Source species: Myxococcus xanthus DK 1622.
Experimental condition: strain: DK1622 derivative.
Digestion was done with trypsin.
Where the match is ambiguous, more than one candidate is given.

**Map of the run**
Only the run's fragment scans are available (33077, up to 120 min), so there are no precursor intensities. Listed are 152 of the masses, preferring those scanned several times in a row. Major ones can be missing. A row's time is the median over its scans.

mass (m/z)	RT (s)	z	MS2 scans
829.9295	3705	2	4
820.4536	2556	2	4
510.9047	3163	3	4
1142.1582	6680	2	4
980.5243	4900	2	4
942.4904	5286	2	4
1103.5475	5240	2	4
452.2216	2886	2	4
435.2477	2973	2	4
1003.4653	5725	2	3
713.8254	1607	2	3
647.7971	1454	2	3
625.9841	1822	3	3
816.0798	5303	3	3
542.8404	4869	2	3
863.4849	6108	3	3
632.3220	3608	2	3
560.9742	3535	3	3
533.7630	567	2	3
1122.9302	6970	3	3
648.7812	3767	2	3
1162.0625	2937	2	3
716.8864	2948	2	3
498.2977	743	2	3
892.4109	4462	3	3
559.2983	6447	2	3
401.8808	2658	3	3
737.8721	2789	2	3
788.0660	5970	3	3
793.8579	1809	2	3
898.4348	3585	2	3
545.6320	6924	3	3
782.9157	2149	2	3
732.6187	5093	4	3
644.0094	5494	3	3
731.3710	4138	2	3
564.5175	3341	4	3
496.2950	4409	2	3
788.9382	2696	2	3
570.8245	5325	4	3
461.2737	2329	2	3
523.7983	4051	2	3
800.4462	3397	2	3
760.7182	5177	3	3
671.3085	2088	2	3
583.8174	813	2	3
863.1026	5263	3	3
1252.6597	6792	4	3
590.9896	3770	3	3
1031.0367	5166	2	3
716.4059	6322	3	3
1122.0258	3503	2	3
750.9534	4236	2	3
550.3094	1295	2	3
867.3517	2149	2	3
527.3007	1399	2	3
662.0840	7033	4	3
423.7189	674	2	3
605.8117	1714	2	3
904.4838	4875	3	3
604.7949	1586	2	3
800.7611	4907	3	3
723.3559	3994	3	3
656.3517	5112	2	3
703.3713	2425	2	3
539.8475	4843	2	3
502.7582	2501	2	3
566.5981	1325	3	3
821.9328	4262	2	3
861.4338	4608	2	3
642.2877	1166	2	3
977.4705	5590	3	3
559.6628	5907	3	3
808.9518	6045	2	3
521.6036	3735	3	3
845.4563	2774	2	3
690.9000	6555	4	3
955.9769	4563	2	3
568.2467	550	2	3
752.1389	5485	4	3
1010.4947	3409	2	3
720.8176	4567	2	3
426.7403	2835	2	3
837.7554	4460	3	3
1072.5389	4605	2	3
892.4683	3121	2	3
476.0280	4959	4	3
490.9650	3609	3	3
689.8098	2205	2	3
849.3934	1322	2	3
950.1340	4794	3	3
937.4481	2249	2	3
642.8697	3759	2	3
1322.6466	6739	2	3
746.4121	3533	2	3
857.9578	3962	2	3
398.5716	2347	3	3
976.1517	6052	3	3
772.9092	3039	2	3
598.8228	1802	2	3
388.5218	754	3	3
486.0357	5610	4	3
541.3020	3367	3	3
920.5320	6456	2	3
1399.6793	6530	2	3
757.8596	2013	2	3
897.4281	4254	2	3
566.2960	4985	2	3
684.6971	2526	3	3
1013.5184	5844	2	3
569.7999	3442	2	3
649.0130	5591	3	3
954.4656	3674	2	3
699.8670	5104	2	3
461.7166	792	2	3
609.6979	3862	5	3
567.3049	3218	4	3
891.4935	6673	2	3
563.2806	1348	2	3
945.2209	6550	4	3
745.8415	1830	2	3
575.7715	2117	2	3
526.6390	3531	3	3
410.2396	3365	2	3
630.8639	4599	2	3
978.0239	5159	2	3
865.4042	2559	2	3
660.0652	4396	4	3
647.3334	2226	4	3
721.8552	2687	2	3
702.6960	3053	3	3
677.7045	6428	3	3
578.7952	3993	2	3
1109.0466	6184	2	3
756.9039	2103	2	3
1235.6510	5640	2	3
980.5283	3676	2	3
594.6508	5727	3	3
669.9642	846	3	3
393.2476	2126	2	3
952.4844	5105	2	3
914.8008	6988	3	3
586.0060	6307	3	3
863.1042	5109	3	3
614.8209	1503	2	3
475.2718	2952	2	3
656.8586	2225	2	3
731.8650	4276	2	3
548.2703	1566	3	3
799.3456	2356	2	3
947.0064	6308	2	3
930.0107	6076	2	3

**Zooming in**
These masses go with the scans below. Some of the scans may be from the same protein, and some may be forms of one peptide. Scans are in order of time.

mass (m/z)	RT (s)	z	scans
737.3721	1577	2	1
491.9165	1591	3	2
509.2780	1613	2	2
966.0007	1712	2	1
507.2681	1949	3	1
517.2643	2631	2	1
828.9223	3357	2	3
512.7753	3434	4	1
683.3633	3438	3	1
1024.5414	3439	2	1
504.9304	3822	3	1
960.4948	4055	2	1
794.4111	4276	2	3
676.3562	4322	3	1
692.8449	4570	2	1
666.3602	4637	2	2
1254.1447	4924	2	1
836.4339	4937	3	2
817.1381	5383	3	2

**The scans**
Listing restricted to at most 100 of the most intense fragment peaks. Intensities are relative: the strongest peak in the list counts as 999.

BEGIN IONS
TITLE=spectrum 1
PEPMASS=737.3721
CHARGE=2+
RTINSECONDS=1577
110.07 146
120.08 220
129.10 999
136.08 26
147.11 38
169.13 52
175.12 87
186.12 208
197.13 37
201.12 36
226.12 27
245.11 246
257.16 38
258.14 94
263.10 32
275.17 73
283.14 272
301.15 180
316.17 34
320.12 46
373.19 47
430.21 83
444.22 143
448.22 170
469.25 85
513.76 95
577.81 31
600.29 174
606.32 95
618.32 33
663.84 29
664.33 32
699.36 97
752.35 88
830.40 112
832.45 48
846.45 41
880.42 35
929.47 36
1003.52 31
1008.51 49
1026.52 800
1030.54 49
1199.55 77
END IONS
Peak assignments:
* 147.11 = y1+ +K
* 275.17 = y2+ +Q
* 469.25 = y4+ +GH
* 600.29 = y5+ +M
* 699.36 = y6+ +V
* 830.40 = y7+ +M
* 929.47 = y8+ +V
* 1026.52 = y9+ +P
* 513.76 = y9++
* 577.81 = y10++ +K
* 606.32 = y11++ +G
* 663.84 = y12++ +D
* 263.10 = b2+ +FD
* 320.12 = b3+ +G
* 448.22 = b4+ +K
* 1199.55 = b11+
* 129.10 = y1-H2O+
* 257.16 = y2-H2O+
* 258.14 = y2-NH3+
* 430.21 = b4-H2O+
* 169.13 = internal-PV-CO
* 186.12 = internal-GK
* 197.13 = internal-PV
* 301.15 = internal-DGK
* 110.07 = imm. H
* 120.08 = imm. F
Interpretation: FDGKPVMVMGHQK, high
Source protein: Acetyl-coenzyme A carboxylase carboxyl transferase subunit alpha (accA, Q1D555)

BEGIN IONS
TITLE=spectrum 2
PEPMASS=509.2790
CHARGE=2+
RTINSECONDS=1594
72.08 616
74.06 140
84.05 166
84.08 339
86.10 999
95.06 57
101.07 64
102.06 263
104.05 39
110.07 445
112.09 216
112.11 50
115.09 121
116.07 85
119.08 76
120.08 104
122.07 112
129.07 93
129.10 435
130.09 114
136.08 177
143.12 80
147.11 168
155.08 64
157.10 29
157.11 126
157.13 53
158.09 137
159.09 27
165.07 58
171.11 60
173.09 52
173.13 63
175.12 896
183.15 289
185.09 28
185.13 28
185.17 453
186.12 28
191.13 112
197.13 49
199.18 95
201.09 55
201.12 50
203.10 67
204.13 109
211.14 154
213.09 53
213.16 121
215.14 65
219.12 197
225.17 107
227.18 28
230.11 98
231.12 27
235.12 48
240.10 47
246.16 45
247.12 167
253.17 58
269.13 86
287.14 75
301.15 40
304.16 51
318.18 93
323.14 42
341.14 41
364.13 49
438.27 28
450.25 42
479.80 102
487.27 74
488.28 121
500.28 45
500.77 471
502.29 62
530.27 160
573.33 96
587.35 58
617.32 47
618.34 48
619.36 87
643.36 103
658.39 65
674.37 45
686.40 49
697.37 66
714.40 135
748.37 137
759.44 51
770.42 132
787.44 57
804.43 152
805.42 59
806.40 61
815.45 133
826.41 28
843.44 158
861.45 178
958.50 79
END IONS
Peak assignments:
* 175.12 = y1+ +R
* 304.16 = y2+ +E
* 488.28 = y4+ +LA
* 617.32 = y5+ +E
* 748.37 = y6+ +M
* 861.45 = y7+ +L
* 530.27 = b4+
* 643.36 = b5+ +L
* 714.40 = b6+ +A
* 843.44 = b7+ +E
* 157.11 = y1-H2O+
* 158.09 = y1-NH3+
* 287.14 = y2-NH3+
* 253.17 = b2-NH3+
* 697.37 = b6-NH3+
* 826.41 = b7-NH3+
* 686.40 = a6+
* 815.45 = a7+
* 500.28 = prec-H2O++
* 500.77 = prec-NH3++
* 84.05 = imm. E-H2O
* 86.10 = imm. L/I
* 102.06 = imm. E
* 104.05 = imm. M
* 112.09 = imm. R-NH3
Interpretation: RLMELAER, high
Source protein: Acetyl-coenzyme A carboxylase carboxyl transferase subunit alpha (accA, Q1D555)

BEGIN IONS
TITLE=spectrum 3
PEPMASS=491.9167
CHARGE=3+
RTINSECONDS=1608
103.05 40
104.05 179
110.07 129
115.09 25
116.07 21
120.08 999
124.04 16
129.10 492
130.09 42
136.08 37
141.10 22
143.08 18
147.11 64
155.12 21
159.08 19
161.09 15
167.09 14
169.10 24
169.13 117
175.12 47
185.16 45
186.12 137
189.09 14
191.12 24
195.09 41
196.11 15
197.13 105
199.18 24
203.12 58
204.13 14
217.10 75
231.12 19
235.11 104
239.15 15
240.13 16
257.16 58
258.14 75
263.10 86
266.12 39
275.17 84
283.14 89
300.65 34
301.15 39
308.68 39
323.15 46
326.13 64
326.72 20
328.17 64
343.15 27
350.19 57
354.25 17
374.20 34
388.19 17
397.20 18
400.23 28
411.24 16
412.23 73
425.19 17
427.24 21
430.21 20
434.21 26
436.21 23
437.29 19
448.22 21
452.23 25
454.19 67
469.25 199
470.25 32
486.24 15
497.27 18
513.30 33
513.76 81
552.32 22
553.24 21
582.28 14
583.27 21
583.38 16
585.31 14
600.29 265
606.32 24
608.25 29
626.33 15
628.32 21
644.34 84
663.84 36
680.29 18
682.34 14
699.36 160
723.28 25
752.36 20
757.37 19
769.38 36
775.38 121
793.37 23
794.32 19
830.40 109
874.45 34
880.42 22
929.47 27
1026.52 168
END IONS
The same neutral mass as scan 1, at another charge. Shared peaks include that scan's y5+, y6+, y7+, y8+, y9+, y9++, y11++ and y12++.
Peak assignments:
* 147.11 = y1+ +K
* 275.17 = y2+ +Q
* 412.23 = y3+ +H
* 469.25 = y4+ +G
* 600.29 = y5+ +M
* 300.65 = y5++
* 699.36 = y6+ +V
* 830.40 = y7+ +M
* 929.47 = y8+ +V
* 1026.52 = y9+ +P
* 513.76 = y9++
* 606.32 = y11++ +GK
* 663.84 = y12++ +D
* 263.10 = b2+ +FD
* 448.22 = b4+ +GK
* 644.34 = b6+ +PV
* 775.38 = b7+ +M
* 388.19 = b7++
* 874.45 = b8+ +V
* 129.10 = y1-H2O+
* 130.09 = y1-NH3+
* 257.16 = y2-H2O+
* 258.14 = y2-NH3+
* 452.23 = y4-NH3+
* 583.27 = y5-NH3+
* 682.34 = y6-NH3+
* 430.21 = b4-H2O+
* 626.33 = b6-H2O+
* 757.37 = b7-H2O+
* 235.11 = a2+
* 486.24 = prec-NH3+++
* 167.09 = internal-GH-CO
* 169.13 = internal-PV-CO
* 186.12 = internal-GK
* 195.09 = internal-GH
* 197.13 = internal-PV
* 203.12 = internal-VM-CO
* 231.12 = internal-VM
* 266.12 = internal-HQ
* 301.15 = internal-DGK
* 323.15 = internal-GHQ
* 326.13 = internal-MGH
* 328.17 = internal-PVM
* 425.19 = internal-VMGH
* 427.24 = internal-PVMV
* 454.19 = internal-MGHQ
* 104.05 = imm. M
* 110.07 = imm. H
* 120.08 = imm. F
Interpretation: FDGKPVMVMGHQK, high
Source protein: Acetyl-coenzyme A carboxylase carboxyl transferase subunit alpha (accA, Q1D555)

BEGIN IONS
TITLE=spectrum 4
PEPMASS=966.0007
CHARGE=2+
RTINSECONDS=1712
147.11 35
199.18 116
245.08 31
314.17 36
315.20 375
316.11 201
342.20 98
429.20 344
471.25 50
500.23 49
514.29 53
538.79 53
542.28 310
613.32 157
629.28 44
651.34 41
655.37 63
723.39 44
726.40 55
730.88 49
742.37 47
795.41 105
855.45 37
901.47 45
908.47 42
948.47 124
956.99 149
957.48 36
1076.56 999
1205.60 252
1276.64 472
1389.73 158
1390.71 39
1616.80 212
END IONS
Peak assignments:
* 147.11 = y1+ +K
* 315.20 = y3+ +PA
* 723.39 = y6+ +HRD
* 908.47 = y9+ +GGA
* 1076.56 = y11+ +PA
* 538.79 = y11++
* 1205.60 = y12+ +E
* 1276.64 = y13+ +A
* 1389.73 = y14+ +I
* 730.88 = y15++ +A
* 795.41 = y16++ +E
* 342.20 = b3+ +IID
* 471.25 = b4+ +E
* 542.28 = b5+ +A
* 655.37 = b6+ +I
* 726.40 = b7+ +A
* 855.45 = b8+ +E
* 1616.80 = b16+
* 199.18 = a2+
* 514.29 = a5+
* 956.99 = prec-H2O++
* 957.48 = prec-NH3++
* 245.08 = internal-DE
* 314.17 = internal-EAI
* 316.11 = internal-DEA
* 429.20 = internal-IDEA
Interpretation: IIDEAIAEPAGGAHRDPAK, high
Source protein: Acetyl-coenzyme A carboxylase carboxyl transferase subunit alpha (accA, Q1D555)

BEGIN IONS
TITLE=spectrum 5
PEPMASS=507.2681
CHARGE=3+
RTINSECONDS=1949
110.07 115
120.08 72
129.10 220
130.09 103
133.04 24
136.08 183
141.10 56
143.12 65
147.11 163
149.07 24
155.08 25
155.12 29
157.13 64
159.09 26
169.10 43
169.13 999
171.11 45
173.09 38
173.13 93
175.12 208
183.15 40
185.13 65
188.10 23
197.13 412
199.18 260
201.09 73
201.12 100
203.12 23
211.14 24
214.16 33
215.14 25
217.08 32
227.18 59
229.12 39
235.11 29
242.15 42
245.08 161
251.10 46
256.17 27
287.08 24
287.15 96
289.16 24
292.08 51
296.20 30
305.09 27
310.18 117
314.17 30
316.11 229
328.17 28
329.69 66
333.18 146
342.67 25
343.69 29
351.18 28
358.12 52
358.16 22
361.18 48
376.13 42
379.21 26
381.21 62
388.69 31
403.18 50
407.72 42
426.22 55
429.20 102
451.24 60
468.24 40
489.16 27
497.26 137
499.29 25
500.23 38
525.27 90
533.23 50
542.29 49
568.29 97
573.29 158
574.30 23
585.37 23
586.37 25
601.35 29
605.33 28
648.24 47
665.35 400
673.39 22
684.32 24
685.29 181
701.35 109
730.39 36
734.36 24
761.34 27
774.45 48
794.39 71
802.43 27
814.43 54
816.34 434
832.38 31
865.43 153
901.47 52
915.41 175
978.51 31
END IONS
Against scan 4, the neutral mass is about 411.20 Da lighter. Shared peaks include scan 4's b5+. Moved by the same mass, divided by the ion's charge: scan 4's y9+ to 497.26 (y5+ here), y11+ to 665.35 (y7+ here), y11++ to 333.18 (y7++ here), y12+ to 794.39 (y8+ here), y13+ to 865.43 (y9+ here).
Peak assignments:
* 175.12 = y1+ +R
* 497.26 = y5+
* 568.29 = y6+ +A
* 665.35 = y7+ +P
* 333.18 = y7++
* 794.39 = y8+ +E
* 865.43 = y9+ +A
* 978.51 = y10+ +I
* 227.18 = b2+ +II
* 542.29 = b5+ +DEA
* 388.69 = y8-H2O++
* 199.18 = a2+
* 256.17 = internal-AIA
* 314.17 = internal-EAI
* 316.11 = internal-DEA
* 358.16 = internal-IDE
* 429.20 = internal-IDEA
* 110.07 = imm. H
Interpretation: IIDEAIAEPAGGAHR, high
Source protein: Acetyl-coenzyme A carboxylase carboxyl transferase subunit alpha (accA, Q1D555)

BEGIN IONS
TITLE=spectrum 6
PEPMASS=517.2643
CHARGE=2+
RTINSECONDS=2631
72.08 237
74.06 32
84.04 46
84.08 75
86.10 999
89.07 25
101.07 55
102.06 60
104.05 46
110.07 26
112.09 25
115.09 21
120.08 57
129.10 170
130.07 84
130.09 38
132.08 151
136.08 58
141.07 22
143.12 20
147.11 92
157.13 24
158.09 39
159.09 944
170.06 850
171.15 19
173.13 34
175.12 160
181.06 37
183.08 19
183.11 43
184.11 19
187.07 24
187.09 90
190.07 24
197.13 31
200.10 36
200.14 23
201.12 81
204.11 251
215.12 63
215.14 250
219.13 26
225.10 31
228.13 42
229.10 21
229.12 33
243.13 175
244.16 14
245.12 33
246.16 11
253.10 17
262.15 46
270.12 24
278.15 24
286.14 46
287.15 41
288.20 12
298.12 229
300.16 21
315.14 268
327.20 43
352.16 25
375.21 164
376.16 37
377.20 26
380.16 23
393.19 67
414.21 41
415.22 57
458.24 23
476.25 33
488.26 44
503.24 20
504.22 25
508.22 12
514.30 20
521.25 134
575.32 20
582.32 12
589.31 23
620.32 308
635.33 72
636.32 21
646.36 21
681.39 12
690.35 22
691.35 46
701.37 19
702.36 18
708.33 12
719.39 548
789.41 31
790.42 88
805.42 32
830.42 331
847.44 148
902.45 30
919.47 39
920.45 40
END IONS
Peak assignments:
* 175.12 = y1+ +R
* 262.15 = y2+ +S
* 393.19 = y3+ +M
* 521.25 = y4+ +Q
* 620.32 = y5+ +V
* 719.39 = y6+ +V
* 847.44 = y7+ +Q
* 315.14 = b2+ +WQ
* 414.21 = b3+ +V
* 158.09 = y1-NH3+
* 245.12 = y2-NH3+
* 376.16 = y3-NH3+
* 503.24 = y4-H2O+
* 504.22 = y4-NH3+
* 701.37 = y6-H2O+
* 702.36 = y6-NH3+
* 830.42 = y7-NH3+
* 415.22 = y7-H2O++
* 298.12 = b2-NH3+
* 287.15 = a2+
* 200.14 = internal-QV-CO
* 228.13 = internal-QV
* 327.20 = internal-QVV
* 458.24 = internal-VVQM
* 72.08 = imm. V
* 84.04 = imm. Q-NH3
* 101.07 = imm. Q
* 104.05 = imm. M
* 112.09 = imm. R-NH3
* 159.09 = imm. W
Interpretation: WQVVQMSR, high
Source protein: Acetyl-coenzyme A carboxylase carboxyl transferase subunit alpha (accA, Q1D555)
Probable second peptide in the scan: IEVDVTPMK (2+), giving y1+ 147.11, b2+ 243.13, y2+ 278.15, y3+ 375.21, y4+ 476.25, y5+ 575.32, y6+ 690.35, y7+ 789.41

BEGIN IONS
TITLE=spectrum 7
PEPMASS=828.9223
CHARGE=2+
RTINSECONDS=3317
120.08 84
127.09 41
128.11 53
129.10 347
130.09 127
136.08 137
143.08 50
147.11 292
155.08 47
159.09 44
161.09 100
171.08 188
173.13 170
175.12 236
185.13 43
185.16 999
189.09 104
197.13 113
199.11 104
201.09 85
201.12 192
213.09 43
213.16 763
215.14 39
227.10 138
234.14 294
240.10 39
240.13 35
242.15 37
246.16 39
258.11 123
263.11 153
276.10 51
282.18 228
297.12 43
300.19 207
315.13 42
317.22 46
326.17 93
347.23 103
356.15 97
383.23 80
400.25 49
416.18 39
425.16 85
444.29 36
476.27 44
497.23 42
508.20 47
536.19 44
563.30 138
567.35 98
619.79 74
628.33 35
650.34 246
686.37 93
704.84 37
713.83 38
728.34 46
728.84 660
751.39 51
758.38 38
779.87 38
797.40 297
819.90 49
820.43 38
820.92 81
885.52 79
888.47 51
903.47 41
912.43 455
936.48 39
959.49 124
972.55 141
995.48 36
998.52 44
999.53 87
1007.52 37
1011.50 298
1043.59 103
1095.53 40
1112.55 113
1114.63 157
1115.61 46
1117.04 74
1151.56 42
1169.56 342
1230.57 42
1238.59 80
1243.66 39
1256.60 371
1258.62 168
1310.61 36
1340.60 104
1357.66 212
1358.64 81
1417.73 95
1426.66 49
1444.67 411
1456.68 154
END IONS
Peak assignments:
* 147.11 = y1+ +K
* 234.14 = y2+ +S
* 347.23 = y3+ +I
* 476.27 = y4+ +E
* 563.30 = y5+ +S
* 650.34 = y6+ +S
* 797.40 = y7+ +F
* 912.43 = y8+ +D
* 1011.50 = y9+ +V
* 1112.55 = y10+ +T
* 1169.56 = y11+ +G
* 1256.60 = y12+ +S
* 1357.66 = y13+ +T
* 1444.67 = y14+ +S
* 213.16 = b2+ +VL
* 300.19 = b3+ +S
* 1310.61 = b13+
* 129.10 = y1-H2O+
* 130.09 = y1-NH3+
* 1095.53 = y10-NH3+
* 1151.56 = y11-H2O+
* 1238.59 = y12-H2O+
* 619.79 = y12-H2O++
* 1426.66 = y14-H2O+
* 713.83 = y14-H2O++
* 282.18 = b3-H2O+
* 383.23 = b4-H2O+
* 628.33 = b7-H2O+
* 185.16 = a2+
* 819.90 = prec-H2O++
* 161.09 = internal-ST-CO
* 171.08 = internal-ST-H2O
* 173.13 = internal-LS-CO
* 189.09 = internal-ST
* 201.12 = internal-LS
* 120.08 = imm. F
Interpretation: VLSTSGTVDFSSEISK, high
Source protein: Acetyl-coenzyme A carboxylase carboxyl transferase subunit alpha (accA, Q1D555)

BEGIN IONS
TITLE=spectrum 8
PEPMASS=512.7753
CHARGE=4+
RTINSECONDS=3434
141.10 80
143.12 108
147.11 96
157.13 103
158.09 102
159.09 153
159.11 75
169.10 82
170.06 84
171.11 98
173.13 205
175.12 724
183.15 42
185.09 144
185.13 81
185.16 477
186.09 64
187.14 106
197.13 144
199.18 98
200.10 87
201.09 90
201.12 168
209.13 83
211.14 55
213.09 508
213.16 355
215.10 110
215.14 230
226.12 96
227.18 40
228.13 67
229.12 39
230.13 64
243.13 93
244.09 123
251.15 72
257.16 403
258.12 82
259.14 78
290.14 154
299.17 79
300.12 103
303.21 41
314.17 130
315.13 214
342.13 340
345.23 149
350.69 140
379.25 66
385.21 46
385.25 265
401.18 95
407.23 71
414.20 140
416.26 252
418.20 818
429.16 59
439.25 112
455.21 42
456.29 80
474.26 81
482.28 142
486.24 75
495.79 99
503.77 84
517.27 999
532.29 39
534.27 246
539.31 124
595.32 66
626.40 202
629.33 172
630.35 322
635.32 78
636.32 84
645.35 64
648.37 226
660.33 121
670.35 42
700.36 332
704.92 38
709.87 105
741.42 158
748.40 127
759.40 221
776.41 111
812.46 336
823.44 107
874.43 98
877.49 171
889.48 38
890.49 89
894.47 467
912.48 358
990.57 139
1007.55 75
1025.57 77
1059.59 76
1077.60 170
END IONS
Peak assignments:
* 175.12 = y1+ +R
* 290.14 = y2+ +D
* 418.20 = y3+ +Q
* 517.27 = y4+ +V
* 259.14 = y4++
* 630.35 = y5+ +L
* 759.40 = y6+ +E
* 874.43 = y7+ +D
* 486.24 = y8++ +P
* 379.25 = b3+ +KHL
* 877.49 = b8+
* 439.25 = b8++
* 990.57 = b9+ +L
* 495.79 = b9++
* 1077.60 = b10+ +S
* 539.31 = b10++
* 645.35 = b12++ +PD
* 709.87 = b13++ +E
* 158.09 = y1-NH3+
* 401.18 = y3-NH3+
* 1059.59 = b10-H2O+
* 299.17 = internal-LGQ
* 300.12 = internal-SPD
* 314.17 = internal-LAE
* 342.13 = internal-PDE
* 429.16 = internal-SPDE
* 455.21 = internal-PDEL
Interpretation: KHLGQLAELSPDELVQDR, high
Source protein: Acetyl-coenzyme A carboxylase carboxyl transferase subunit alpha (accA, Q1D555)

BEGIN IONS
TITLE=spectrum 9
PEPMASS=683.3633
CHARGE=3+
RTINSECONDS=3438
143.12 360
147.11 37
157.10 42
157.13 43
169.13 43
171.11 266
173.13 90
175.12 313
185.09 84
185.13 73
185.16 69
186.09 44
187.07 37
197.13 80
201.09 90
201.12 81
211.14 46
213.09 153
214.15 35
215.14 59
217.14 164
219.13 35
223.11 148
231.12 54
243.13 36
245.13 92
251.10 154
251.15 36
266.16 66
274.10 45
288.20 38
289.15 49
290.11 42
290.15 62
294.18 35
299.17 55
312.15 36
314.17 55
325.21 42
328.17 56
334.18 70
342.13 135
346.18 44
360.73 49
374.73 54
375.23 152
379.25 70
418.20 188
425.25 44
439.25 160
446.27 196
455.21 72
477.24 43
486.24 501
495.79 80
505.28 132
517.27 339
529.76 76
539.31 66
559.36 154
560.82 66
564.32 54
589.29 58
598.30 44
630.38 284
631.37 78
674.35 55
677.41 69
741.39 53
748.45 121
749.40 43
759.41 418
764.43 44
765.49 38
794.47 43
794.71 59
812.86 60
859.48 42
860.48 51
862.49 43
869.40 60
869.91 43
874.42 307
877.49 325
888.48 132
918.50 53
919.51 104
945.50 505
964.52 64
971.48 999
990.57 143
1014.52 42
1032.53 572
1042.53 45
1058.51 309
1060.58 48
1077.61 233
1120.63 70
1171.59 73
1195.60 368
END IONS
Same neutral mass as scan 8, in a different charge state and at about the same time. Shared peaks include scan 8's b10+, b10++, y1+, y2+, y3+, y4+, y7+ and y8++.
Peak assignments:
* 175.12 = y1+ +R
* 290.15 = y2+ +D
* 418.20 = y3+ +Q
* 517.27 = y4+ +V
* 874.42 = y7+ +DEL
* 971.48 = y8+ +P
* 486.24 = y8++
* 1058.51 = y9+ +S
* 529.76 = y9++
* 1171.59 = y10+ +L
* 266.16 = b2+ +KH
* 379.25 = b3+ +L
* 564.32 = b5+ +GQ
* 677.41 = b6+ +L
* 748.45 = b7+ +A
* 374.73 = b7++
* 877.49 = b8+ +E
* 439.25 = b8++
* 990.57 = b9+ +L
* 495.79 = b9++
* 1077.61 = b10+ +S
* 539.31 = b10++
* 741.39 = y6-H2O+
* 477.24 = y8-H2O++
* 859.48 = b8-H2O+
* 1060.58 = b10-NH3+
* 143.12 = internal-LG-CO
* 157.10 = internal-SP-CO
* 157.13 = internal-LA-CO
* 171.11 = internal-LG
* 173.13 = internal-LS-CO
* 185.09 = internal-SP
* 185.13 = internal-LA
* 186.09 = internal-GQ
* 201.09 = internal-AE
* 201.12 = internal-LS
* 213.09 = internal-PD
* 215.14 = internal-EL-CO
* 243.13 = internal-EL
* 251.15 = internal-HL
* 299.17 = internal-LGQ
* 314.17 = internal-LAE
* 342.13 = internal-PDE
* 455.21 = internal-PDEL
Interpretation: KHLGQLAELSPDELVQDR, high
Source protein: Acetyl-coenzyme A carboxylase carboxyl transferase subunit alpha (accA, Q1D555)

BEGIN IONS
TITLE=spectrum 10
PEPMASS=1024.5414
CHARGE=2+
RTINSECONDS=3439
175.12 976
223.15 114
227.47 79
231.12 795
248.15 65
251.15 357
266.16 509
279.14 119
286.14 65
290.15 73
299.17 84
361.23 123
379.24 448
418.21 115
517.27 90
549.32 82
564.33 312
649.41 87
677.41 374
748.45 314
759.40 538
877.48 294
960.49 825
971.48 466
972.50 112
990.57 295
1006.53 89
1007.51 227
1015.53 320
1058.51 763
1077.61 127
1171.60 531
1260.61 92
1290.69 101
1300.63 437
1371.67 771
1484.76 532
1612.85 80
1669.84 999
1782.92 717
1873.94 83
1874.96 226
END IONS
Same neutral mass as scan 9, in a different charge state and at about the same time. Recurring here: that scan's b10+, y1+, y2+, y3+, y4+, y8+, y9+ and y10+.
Peak assignments:
* 175.12 = y1+ +R
* 290.15 = y2+ +D
* 418.21 = y3+ +Q
* 517.27 = y4+ +V
* 759.40 = y6+ +EL
* 971.48 = y8+ +PD
* 1058.51 = y9+ +S
* 1171.60 = y10+ +L
* 1300.63 = y11+ +E
* 1371.67 = y12+ +A
* 1484.76 = y13+ +L
* 1669.84 = y15+ +GQ
* 1782.92 = y16+ +L
* 960.49 = y17++ +H
* 266.16 = b2+ +KH
* 379.24 = b3+ +L
* 564.33 = b5+ +GQ
* 677.41 = b6+ +L
* 748.45 = b7+ +A
* 877.48 = b8+ +E
* 990.57 = b9+ +L
* 1077.61 = b10+ +S
* 1873.94 = b17+
* 248.15 = b2-H2O+
* 361.23 = b3-H2O+
* 1612.85 = b15-H2O+
* 649.41 = a6+
* 1015.53 = prec-H2O++
* 223.15 = internal-HL-CO
* 251.15 = internal-HL
* 299.17 = internal-LGQ
Interpretation: KHLGQLAELSPDELVQDR, high
Source protein: Acetyl-coenzyme A carboxylase carboxyl transferase subunit alpha (accA, Q1D555)

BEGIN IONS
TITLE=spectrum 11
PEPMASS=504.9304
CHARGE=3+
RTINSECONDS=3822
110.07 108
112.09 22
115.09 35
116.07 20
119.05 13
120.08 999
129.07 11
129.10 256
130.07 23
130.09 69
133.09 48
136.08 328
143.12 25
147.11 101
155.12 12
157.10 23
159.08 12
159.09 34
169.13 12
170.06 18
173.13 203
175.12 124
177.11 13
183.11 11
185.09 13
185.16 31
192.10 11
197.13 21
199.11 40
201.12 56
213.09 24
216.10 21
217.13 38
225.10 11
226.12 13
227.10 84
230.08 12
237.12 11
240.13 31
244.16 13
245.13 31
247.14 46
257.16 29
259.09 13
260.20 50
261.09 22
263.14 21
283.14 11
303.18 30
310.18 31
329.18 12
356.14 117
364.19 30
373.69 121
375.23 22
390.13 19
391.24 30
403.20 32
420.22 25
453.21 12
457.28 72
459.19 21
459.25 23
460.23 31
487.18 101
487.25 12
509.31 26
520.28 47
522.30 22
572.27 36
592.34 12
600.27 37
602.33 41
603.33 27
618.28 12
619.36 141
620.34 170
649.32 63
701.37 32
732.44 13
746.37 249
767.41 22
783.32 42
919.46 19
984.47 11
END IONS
Peak assignments:
* 147.11 = y1+ +K
* 260.20 = y2+ +L
* 391.24 = y3+ +M
* 520.28 = y4+ +E
* 649.32 = y5+ +E
* 746.37 = y6+ +P
* 373.69 = y6++
* 257.16 = b2+ +KQ
* 457.28 = b4+ +SL
* 620.34 = b5+ +Y
* 767.41 = b6+ +F
* 129.10 = y1-H2O+
* 130.09 = y1-NH3+
* 240.13 = b2-NH3+
* 120.08 = b2-H2O++
* 602.33 = b5-H2O+
* 592.34 = a5+
* 173.13 = internal-SL-CO
* 183.11 = internal-SL-H2O
* 199.11 = internal-PE-CO
* 201.12 = internal-SL
* 216.10 = internal-QS
* 217.13 = internal-FP-CO
* 227.10 = internal-PE
* 245.13 = internal-FP
* 259.09 = internal-EE
* 261.09 = internal-EM
* 329.18 = internal-QSL
* 356.14 = internal-PEE
* 364.19 = internal-SLY
* 390.13 = internal-EEM
* 487.18 = internal-PEEM
* 600.27 = internal-PEEML
* 136.08 = imm. Y
Interpretation: KQSLYFPEEMLK, high
Source protein: TIGR04563 family protein (MXAN_4361, Q1D489)

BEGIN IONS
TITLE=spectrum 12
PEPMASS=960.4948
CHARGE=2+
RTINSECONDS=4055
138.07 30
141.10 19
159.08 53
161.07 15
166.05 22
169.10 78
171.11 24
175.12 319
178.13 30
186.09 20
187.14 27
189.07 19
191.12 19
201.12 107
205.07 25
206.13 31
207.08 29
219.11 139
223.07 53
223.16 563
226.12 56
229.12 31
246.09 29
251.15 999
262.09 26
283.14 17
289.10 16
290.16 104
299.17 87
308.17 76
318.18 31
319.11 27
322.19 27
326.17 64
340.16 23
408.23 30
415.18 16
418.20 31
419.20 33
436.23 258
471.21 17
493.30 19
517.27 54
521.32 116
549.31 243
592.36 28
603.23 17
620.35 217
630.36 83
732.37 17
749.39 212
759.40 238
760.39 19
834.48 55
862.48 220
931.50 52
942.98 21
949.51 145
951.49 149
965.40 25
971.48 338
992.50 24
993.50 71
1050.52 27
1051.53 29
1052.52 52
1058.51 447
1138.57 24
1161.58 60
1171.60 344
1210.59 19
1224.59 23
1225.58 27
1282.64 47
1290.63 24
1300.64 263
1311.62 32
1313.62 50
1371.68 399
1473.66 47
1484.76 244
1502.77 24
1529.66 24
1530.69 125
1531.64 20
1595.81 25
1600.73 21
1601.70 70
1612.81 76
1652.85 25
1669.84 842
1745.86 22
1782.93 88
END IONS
Relative to scan 9, the neutral mass is about 128.09 Da lighter. Recurring here: scan 9's y1+, y3+, y4+, y8+, y9+ and y10+. Moved by the same mass: scan 9's b3+ to 251.15 (b2+ here), b5+ to 436.23 (b4+ here), b6+ to 549.31 (b5+ here), b7+ to 620.35 (b6+ here), b8+ to 749.39 (b7+ here).
Peak assignments:
* 175.12 = y1+ +R
* 418.20 = y3+ +QD
* 517.27 = y4+ +V
* 630.36 = y5+ +L
* 759.40 = y6+ +E
* 971.48 = y8+ +PD
* 1058.51 = y9+ +S
* 1171.60 = y10+ +L
* 1300.64 = y11+ +E
* 1371.68 = y12+ +A
* 1484.76 = y13+ +L
* 1612.81 = y14+ +Q
* 1669.84 = y15+ +G
* 1782.93 = y16+ +L
* 251.15 = b2+ +HL
* 308.17 = b3+ +G
* 436.23 = b4+ +Q
* 549.31 = b5+ +L
* 620.35 = b6+ +A
* 749.39 = b7+ +E
* 862.48 = b8+ +L
* 949.51 = b9+ +S
* 1161.58 = b11+ +PD
* 1290.63 = b12+ +E
* 1502.77 = b14+ +LV
* 1745.86 = b16+ +QD
* 1282.64 = y11-H2O+
* 1595.81 = y14-NH3+
* 290.16 = b3-H2O+
* 419.20 = b4-NH3+
* 732.37 = b7-NH3+
* 931.50 = b9-H2O+
* 223.16 = a2+
* 408.23 = a4+
* 521.32 = a5+
* 592.36 = a6+
* 834.48 = a8+
* 951.49 = prec-H2O++
* 171.11 = internal-LG
* 186.09 = internal-GQ
* 201.12 = internal-LS
* 299.17 = internal-LGQ
Interpretation: HLGQLAELSPDELVQDR, high
Source protein: Acetyl-coenzyme A carboxylase carboxyl transferase subunit alpha (accA, Q1D555)

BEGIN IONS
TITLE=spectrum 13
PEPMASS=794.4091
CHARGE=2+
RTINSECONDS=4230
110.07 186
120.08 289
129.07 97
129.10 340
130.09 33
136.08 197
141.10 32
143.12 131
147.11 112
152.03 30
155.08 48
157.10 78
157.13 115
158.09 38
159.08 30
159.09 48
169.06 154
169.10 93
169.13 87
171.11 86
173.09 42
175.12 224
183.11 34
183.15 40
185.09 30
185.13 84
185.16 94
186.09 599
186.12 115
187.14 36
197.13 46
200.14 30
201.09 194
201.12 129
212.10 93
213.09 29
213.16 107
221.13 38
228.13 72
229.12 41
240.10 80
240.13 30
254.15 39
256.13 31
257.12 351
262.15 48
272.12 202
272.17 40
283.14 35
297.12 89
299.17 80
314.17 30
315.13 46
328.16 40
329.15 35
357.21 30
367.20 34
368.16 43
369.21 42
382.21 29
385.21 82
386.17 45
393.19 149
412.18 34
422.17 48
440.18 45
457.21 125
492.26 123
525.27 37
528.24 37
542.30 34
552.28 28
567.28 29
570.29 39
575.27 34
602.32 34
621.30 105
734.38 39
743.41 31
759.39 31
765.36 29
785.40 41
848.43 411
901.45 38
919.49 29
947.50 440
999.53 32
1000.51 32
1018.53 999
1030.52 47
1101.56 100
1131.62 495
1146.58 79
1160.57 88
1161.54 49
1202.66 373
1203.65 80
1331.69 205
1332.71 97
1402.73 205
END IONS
Peak assignments:
* 175.12 = y1+ +R
* 262.15 = y2+ +S
* 393.19 = y3+ +M
* 492.26 = y4+ +V
* 621.30 = y5+ +E
* 734.38 = y6+ +L
* 848.43 = y7+ +N
* 947.50 = y8+ +V
* 1018.53 = y9+ +A
* 1131.62 = y10+ +I
* 1202.66 = y11+ +A
* 1331.69 = y12+ +E
* 1402.73 = y13+ +A
* 186.09 = b2+ +GQ
* 257.12 = b3+ +A
* 386.17 = b4+ +E
* 457.21 = b5+ +A
* 570.29 = b6+ +I
* 1000.51 = y9-H2O+
* 169.06 = b2-NH3+
* 240.10 = b3-NH3+
* 368.16 = b4-H2O+
* 440.18 = b5-NH3+
* 552.28 = b6-H2O+
* 158.09 = a2+
* 542.30 = a6+
* 785.40 = prec-H2O++
* 143.12 = internal-AV-CO
* 157.13 = internal-AI-CO
* 171.11 = internal-AV
* 173.09 = internal-AE-CO
* 185.13 = internal-AI
* 200.14 = internal-NL-CO
* 201.09 = internal-AE
* 201.12 = internal-EV-CO
* 228.13 = internal-NL
* 229.12 = internal-EV
* 272.12 = internal-AEA
* 314.17 = internal-EAI
* 329.15 = internal-QAE
* 385.21 = internal-AEAI
Interpretation: GQAEAIAVNLEVMSR, high
Source protein: Acetyl-coenzyme A carboxylase carboxyl transferase subunit alpha (accA, Q1D555)

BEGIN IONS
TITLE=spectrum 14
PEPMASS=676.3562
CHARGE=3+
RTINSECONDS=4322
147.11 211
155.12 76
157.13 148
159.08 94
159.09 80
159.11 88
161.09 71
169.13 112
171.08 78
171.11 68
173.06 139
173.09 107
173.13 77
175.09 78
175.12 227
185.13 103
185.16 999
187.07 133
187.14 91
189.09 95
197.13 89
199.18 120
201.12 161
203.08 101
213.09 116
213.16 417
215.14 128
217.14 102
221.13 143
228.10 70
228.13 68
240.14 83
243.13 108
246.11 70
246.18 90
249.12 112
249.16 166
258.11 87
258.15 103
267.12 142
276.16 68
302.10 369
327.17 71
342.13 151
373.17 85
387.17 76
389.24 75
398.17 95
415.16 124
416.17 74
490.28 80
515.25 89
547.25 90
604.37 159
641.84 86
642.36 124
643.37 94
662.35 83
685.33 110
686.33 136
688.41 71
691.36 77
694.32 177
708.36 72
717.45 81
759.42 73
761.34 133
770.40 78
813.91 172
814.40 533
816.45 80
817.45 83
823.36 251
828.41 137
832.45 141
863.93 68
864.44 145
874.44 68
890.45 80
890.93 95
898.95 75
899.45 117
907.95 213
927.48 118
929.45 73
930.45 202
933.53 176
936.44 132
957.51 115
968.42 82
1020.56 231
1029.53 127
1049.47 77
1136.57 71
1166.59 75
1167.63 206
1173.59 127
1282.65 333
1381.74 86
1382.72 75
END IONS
Compared with scan 7, the neutral mass is about 370.22 Da heavier. Shared peaks include that scan's b2+ and y1+. Shifted by that mass: scan 7's y2+ to 604.37 (y5+ here), y3+ to 717.45 (y6+ here), y5+ to 933.53 (y8+ here), y6+ to 1020.56 (y9+ here), y7+ to 1167.63 (y10+ here).
Peak assignments:
* 147.11 = y1+ +K
* 276.16 = y2+ +E
* 389.24 = y3+ +L
* 604.37 = y5+ +SK
* 717.45 = y6+ +I
* 933.53 = y8+ +SE
* 1020.56 = y9+ +S
* 1167.63 = y10+ +F
* 1282.65 = y11+ +D
* 691.36 = y12++ +V
* 770.40 = y14++ +GT
* 813.91 = y15++ +S
* 864.44 = y16++ +T
* 907.95 = y17++ +S
* 213.16 = b2+ +VL
* 258.15 = y2-H2O+
* 898.95 = y17-H2O++
* 185.16 = a2+
* 228.10 = internal-TSG-H2O
* 246.11 = internal-TSG
* 373.17 = internal-GTVD
* 899.45 = y17-H2O++ isotope
Interpretation: VLSTSGTVDFSSEISKLEK, high
Source protein: Acetyl-coenzyme A carboxylase carboxyl transferase subunit alpha (accA, Q1D555)

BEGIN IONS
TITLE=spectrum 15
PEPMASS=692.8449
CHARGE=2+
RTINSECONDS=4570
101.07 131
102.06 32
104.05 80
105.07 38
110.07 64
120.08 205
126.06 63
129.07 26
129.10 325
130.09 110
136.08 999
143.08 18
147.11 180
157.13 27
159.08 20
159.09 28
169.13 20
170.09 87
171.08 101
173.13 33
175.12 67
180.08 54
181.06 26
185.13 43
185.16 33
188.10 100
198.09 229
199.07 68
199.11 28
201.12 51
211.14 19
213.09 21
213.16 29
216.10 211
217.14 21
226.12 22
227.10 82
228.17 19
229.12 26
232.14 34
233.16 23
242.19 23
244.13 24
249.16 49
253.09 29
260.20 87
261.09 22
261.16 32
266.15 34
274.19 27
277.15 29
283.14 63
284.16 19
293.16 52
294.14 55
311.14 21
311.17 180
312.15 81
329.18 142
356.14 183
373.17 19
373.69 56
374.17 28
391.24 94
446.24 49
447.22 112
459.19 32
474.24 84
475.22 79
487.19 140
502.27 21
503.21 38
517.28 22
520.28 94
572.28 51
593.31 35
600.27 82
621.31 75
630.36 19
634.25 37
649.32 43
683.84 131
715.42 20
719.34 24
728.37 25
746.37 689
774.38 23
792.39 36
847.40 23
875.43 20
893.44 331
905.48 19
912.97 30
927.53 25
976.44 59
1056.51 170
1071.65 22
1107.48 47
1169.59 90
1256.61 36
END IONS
Against scan 11, this peptide measures about 128.09 Da lighter. Recurring here: scan 11's y1+, y2+, y3+, y4+, y5+, y6+ and y6++. Moved by the same mass: scan 11's b4+ to 329.18 (b3+ here).
Peak assignments:
* 147.11 = y1+ +K
* 260.20 = y2+ +L
* 391.24 = y3+ +M
* 520.28 = y4+ +E
* 649.32 = y5+ +E
* 746.37 = y6+ +P
* 373.69 = y6++
* 893.44 = y7+ +F
* 447.22 = y7++
* 1056.51 = y8+ +Y
* 1169.59 = y9+ +L
* 1256.61 = y10+ +S
* 216.10 = b2+ +QS
* 329.18 = b3+ +L
* 129.10 = y1-H2O+
* 130.09 = y1-NH3+
* 242.19 = y2-H2O+
* 502.27 = y4-H2O+
* 728.37 = y6-H2O+
* 875.43 = y7-H2O+
* 198.09 = b2-H2O+
* 199.07 = b2-NH3+
* 311.17 = b3-H2O+
* 312.15 = b3-NH3+
* 474.24 = b4-H2O+
* 475.22 = b4-NH3+
* 621.31 = b5-H2O+
* 719.34 = b6-NH3+
* 847.40 = b7-H2O+
* 976.44 = b8-H2O+
* 1107.48 = b9-H2O+
* 101.07 = a1+
* 188.10 = a2+
* 683.84 = prec-H2O++
* 173.13 = internal-SL-CO
* 199.11 = internal-PE-CO
* 201.12 = internal-SL
* 227.10 = internal-PE
* 249.16 = internal-LY-CO
* 261.09 = internal-EM
* 277.15 = internal-LY
* 283.14 = internal-YF-CO
* 311.14 = internal-YF
* 356.14 = internal-PEE
* 374.17 = internal-FPE
* 487.19 = internal-PEEM
* 503.21 = internal-FPEE
* 600.27 = internal-PEEML
* 102.06 = imm. E
* 104.05 = imm. M
* 120.08 = imm. F
* 136.08 = imm. Y
Interpretation: QSLYFPEEMLK, high
Source protein: TIGR04563 family protein (MXAN_4361, Q1D489)

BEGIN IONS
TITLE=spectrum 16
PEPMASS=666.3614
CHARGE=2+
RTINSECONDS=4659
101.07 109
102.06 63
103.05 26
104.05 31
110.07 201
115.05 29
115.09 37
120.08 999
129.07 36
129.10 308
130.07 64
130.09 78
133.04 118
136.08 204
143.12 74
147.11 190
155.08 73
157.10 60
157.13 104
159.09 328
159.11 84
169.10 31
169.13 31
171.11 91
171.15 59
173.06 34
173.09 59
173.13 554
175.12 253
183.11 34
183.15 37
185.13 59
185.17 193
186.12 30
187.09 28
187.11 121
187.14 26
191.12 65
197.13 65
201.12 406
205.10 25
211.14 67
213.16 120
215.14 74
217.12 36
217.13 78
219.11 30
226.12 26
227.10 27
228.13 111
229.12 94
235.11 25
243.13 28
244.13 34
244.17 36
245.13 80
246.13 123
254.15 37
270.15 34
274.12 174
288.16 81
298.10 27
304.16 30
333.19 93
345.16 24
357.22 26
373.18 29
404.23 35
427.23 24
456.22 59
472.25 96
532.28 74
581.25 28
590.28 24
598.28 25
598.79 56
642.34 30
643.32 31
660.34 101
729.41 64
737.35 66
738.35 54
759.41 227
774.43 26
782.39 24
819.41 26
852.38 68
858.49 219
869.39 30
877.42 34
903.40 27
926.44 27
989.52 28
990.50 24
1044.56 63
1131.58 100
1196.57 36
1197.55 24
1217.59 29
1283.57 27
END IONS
Peak assignments:
* 147.11 = y1+ +K
* 333.19 = y2+ +W
* 404.23 = y3+ +A
* 532.28 = y4+ +Q
* 660.34 = y5+ +Q
* 759.41 = y6+ +V
* 858.49 = y7+ +V
* 1044.56 = y8+ +W
* 1131.58 = y9+ +S
* 201.12 = b2+ +SL
* 288.16 = b3+ +S
* 129.10 = y1-H2O+
* 130.09 = y1-NH3+
* 643.32 = y5-NH3+
* 183.11 = b2-H2O+
* 270.15 = b3-H2O+
* 456.22 = b4-H2O+
* 173.13 = a2+
* 373.18 = internal-SWV
* 427.23 = internal-VQQA
* 472.25 = internal-SWVV
* 101.07 = imm. Q
* 159.09 = imm. W
Interpretation: SLSWVVQQAWK, high
Source protein: TIGR04563 family protein (MXAN_4361, Q1D489)

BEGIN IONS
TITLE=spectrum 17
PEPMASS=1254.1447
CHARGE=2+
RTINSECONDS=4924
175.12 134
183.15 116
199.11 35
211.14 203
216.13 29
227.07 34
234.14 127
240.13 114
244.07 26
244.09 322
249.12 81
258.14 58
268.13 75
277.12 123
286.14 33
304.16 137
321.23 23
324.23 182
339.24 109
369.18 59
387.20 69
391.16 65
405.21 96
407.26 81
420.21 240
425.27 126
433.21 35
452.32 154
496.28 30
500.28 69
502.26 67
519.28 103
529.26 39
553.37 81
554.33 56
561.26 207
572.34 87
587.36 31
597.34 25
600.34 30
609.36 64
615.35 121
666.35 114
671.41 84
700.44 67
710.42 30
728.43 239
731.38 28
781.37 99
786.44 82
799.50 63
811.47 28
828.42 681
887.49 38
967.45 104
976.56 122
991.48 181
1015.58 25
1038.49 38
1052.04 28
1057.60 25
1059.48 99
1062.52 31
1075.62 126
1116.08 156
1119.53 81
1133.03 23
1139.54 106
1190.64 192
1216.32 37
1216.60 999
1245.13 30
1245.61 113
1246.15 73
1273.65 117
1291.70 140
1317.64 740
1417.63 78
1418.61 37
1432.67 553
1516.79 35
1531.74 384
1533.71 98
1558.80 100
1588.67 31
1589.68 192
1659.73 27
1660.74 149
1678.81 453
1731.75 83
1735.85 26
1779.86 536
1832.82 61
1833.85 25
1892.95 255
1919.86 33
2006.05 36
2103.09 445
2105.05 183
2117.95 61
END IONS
Peak assignments:
* 175.12 = y1+ +R
* 304.16 = y2+ +E
* 433.21 = y3+ +E
* 561.26 = y5+ +GA
* 731.38 = y7+ +GI
* 828.42 = y8+ +P
* 991.48 = y9+ +Y
* 1062.52 = y10+ +A
* 1119.53 = y11+ +G
* 1216.60 = y12+ +P
* 1317.64 = y13+ +T
* 1432.67 = y14+ +D
* 1531.74 = y15+ +V
* 1678.81 = y16+ +F
* 1779.86 = y17+ +T
* 1892.95 = y18+ +L
* 2006.05 = y19+ +I
* 2103.09 = y20+ +P
* 1052.04 = y20++
* 1116.08 = y21++ +K
* 277.12 = b2+ +FE
* 405.21 = b3+ +K
* 502.26 = b4+ +P
* 615.35 = b5+ +I
* 728.43 = b6+ +L
* 976.56 = b8+ +TF
* 1075.62 = b9+ +V
* 1190.64 = b10+ +D
* 1291.70 = b11+ +T
* 1516.79 = b14+ +PGA
* 387.20 = b3-H2O+
* 597.34 = b5-H2O+
* 710.42 = b6-H2O+
* 811.47 = b7-H2O+
* 1057.60 = b9-H2O+
* 249.12 = a2+
* 587.36 = a5+
* 700.44 = a6+
* 1245.13 = prec-H2O++
* 1245.61 = prec-NH3++
* 183.15 = internal-PI-CO
* 199.11 = internal-TP
* 211.14 = internal-PI
* 240.13 = internal-EK-H2O
* 258.14 = internal-EK
* 324.23 = internal-PIL
* 339.24 = internal-KPI
* 425.27 = internal-PILT
* 452.32 = internal-KPIL
* 572.34 = internal-PILTF
* 671.41 = internal-PILTFV
Interpretation: FEKPILTFVDTPGAYPGIGAEER, high
Source protein: Acetyl-coenzyme A carboxylase carboxyl transferase subunit alpha (accA, Q1D555)
Probable second peptide in the scan: DQFPTSTAAGNYDTAWDFVGESK (2+), giving y2+ 234.14, b2+ 244.09, b3+ 391.16, y4+ 420.21, y5+ 519.28, y6+ 666.35, y7+ 781.37, y8+ 967.45, y9+ 1038.49, y10+ 1139.54, y12+ 1417.63, y15+ 1659.73

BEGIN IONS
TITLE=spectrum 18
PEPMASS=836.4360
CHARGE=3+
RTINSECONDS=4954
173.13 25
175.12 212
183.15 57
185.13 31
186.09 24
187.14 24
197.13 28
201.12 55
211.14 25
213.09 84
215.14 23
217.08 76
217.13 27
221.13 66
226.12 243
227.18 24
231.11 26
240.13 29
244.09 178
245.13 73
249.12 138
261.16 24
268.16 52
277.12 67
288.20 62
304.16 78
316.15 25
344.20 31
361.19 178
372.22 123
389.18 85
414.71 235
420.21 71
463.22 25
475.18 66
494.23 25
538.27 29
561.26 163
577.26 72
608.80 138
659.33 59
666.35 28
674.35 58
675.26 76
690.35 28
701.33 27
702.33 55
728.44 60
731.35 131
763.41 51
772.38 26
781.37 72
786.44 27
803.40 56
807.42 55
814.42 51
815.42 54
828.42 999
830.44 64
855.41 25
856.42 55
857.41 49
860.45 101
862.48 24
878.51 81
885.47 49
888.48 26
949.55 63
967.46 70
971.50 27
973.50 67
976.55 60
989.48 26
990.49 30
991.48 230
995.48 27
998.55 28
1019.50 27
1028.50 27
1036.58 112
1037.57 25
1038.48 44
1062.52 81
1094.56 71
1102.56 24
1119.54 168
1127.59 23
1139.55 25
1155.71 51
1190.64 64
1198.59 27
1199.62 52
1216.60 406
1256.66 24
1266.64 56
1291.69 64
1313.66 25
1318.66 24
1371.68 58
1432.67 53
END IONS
The same neutral mass as scan 17, in a different charge state. The peaks in common include scan 17's y2+, y5+, y8+, y9+, y10+, y11+, y12+ and y14+.
Peak assignments:
* 175.12 = y1+ +R
* 304.16 = y2+ +E
* 561.26 = y5+ +GAE
* 674.35 = y6+ +I
* 828.42 = y8+ +PG
* 414.71 = y8++
* 991.48 = y9+ +Y
* 1062.52 = y10+ +A
* 1119.54 = y11+ +G
* 1216.60 = y12+ +P
* 608.80 = y12++
* 659.33 = y13++ +T
* 1432.67 = y14+ +D
* 277.12 = b2+ +FE
* 728.44 = b6+
* 976.55 = b8+ +TF
* 1190.64 = b10+ +VD
* 1291.69 = b11+ +T
* 1102.56 = b21++
* 1198.59 = y12-H2O+
* 249.12 = a2+
* 183.15 = internal-PI-CO
* 187.14 = internal-LT-CO
* 197.13 = internal-LT-H2O
* 211.14 = internal-PI
* 215.14 = internal-LT
* 217.08 = internal-DT
* 226.12 = internal-PGA
* 227.18 = internal-IL
* 268.16 = internal-PGI
* 316.15 = internal-VDT
* 389.18 = internal-PGAY
* 463.22 = internal-TFVD
Interpretation: FEKPILTFVDTPGAYPGIGAEER, high
Source protein: Acetyl-coenzyme A carboxylase carboxyl transferase subunit alpha (accA, Q1D555)

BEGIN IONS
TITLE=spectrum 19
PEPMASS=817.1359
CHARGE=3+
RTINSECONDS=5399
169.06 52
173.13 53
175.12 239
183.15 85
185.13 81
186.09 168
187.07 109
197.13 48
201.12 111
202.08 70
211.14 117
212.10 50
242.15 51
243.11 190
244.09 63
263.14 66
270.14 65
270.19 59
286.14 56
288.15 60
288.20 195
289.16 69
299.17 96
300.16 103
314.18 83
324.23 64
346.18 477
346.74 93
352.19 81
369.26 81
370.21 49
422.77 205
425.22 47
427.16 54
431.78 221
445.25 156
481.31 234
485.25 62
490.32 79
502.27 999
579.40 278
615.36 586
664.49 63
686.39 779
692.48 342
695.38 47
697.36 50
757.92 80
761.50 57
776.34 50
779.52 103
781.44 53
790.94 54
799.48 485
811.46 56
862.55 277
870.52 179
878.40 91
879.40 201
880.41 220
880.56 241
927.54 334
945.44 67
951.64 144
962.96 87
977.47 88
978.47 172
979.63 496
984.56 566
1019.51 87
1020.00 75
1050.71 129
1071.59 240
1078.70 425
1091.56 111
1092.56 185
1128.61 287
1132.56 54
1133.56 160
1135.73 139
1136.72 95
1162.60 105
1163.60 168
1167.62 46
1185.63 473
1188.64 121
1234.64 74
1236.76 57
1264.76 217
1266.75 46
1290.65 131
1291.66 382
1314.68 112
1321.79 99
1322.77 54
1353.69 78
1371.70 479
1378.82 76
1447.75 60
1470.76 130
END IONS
Peak assignments:
* 175.12 = y1+ +R
* 289.16 = y2+ +N
* 346.18 = y3+ +G
* 445.25 = y4+ +V
* 502.27 = y5+ +G
* 615.36 = y6+ +I
* 686.39 = y7+ +A
* 799.48 = y8+ +L
* 870.52 = y9+ +A
* 927.54 = y10+ +G
* 984.56 = y11+ +G
* 1071.59 = y12+ +S
* 1128.61 = y13+ +G
* 1185.63 = y14+ +G
* 1314.68 = y15+ +E
* 1371.70 = y16+ +G
* 1470.76 = y17+ +V
* 270.19 = b2+ +LR
* 369.26 = b3+ +V
* 579.40 = b5+ +PI
* 692.48 = b6+ +I
* 346.74 = b6++
* 779.52 = b7+ +S
* 880.56 = b8+ +T
* 979.63 = b9+ +V
* 490.32 = b9++
* 1078.70 = b10+ +V
* 1264.76 = b12+ +GE
* 1321.79 = b13+ +G
* 485.25 = y5-NH3+
* 1167.62 = y14-H2O+
* 1353.69 = y16-H2O+
* 761.50 = b7-H2O+
* 862.55 = b8-H2O+
* 431.78 = b8-H2O++
* 481.31 = b9-H2O++
* 781.44 = b17-H2O++
* 664.49 = a6+
* 951.64 = a9+
* 1050.71 = a10+
* 1236.76 = a12+
* 811.46 = prec-NH3+++
* 169.06 = internal-GE-H2O
* 173.13 = internal-IS-CO
* 183.15 = internal-PI-CO
* 185.13 = internal-AL
* 186.09 = internal-GGA
* 187.07 = internal-GE
* 197.13 = internal-VP
* 201.12 = internal-IS
* 202.08 = internal-GGS
* 211.14 = internal-PI
* 242.15 = internal-GAL
* 244.09 = internal-GEG
* 270.14 = internal-STV-H2O
* 286.14 = internal-VGE
* 288.15 = internal-STV
* 299.17 = internal-GGAL
* 324.23 = internal-PII
Interpretation: LRVPIISTVVGEGGSGGALAIGVGNR, high
Source protein: Acetyl-coenzyme A carboxylase carboxyl transferase subunit alpha (accA, Q1D555)

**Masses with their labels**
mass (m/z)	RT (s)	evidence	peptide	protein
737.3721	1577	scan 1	FDGKPVMVMGHQK	accA
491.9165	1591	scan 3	FDGKPVMVMGHQK	accA
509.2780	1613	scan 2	RLMELAER	accA
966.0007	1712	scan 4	IIDEAIAEPAGGAHRDPAK	accA
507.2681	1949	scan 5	IIDEAIAEPAGGAHR	accA
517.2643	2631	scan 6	WQVVQMSR	accA
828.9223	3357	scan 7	VLSTSGTVDFSSEISK	accA
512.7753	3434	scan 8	KHLGQLAELSPDELVQDR	accA
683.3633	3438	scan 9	KHLGQLAELSPDELVQDR	accA
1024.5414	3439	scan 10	KHLGQLAELSPDELVQDR	accA
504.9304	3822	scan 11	KQSLYFPEEMLK	TIGR04563 family protein (Q1D489)
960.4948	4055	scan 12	HLGQLAELSPDELVQDR	accA
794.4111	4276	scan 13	GQAEAIAVNLEVMSR	accA
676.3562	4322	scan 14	VLSTSGTVDFSSEISKLEK	accA
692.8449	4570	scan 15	QSLYFPEEMLK	TIGR04563 family protein (Q1D489)
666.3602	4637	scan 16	SLSWVVQQAWK	TIGR04563 family protein (Q1D489)
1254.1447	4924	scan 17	FEKPILTFVDTPGAYPGIGAEER	accA
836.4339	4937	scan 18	FEKPILTFVDTPGAYPGIGAEER	accA
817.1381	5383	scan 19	LRVPIISTVVGEGGSGGALAIGVGNR	accA

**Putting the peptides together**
- Scans 1, 2, 3, 4, 5, 6, 7, 8, 9, 10, 12, 13, 14, 17, 18 and 19: 12 peptides of Acetyl-coenzyme A carboxylase carboxyl transferase subunit alpha (accA, Q1D555). These scans cover residues 27-45, 61-68, 108-120, 145-216, 263-281 and 292-309 of its 322 residues.
- Scans 11, 15 and 16: 3 peptides of TIGR04563 family protein (MXAN_4361, Q1D489). These scans cover residues 59-70 and 82-92 of its 118 residues.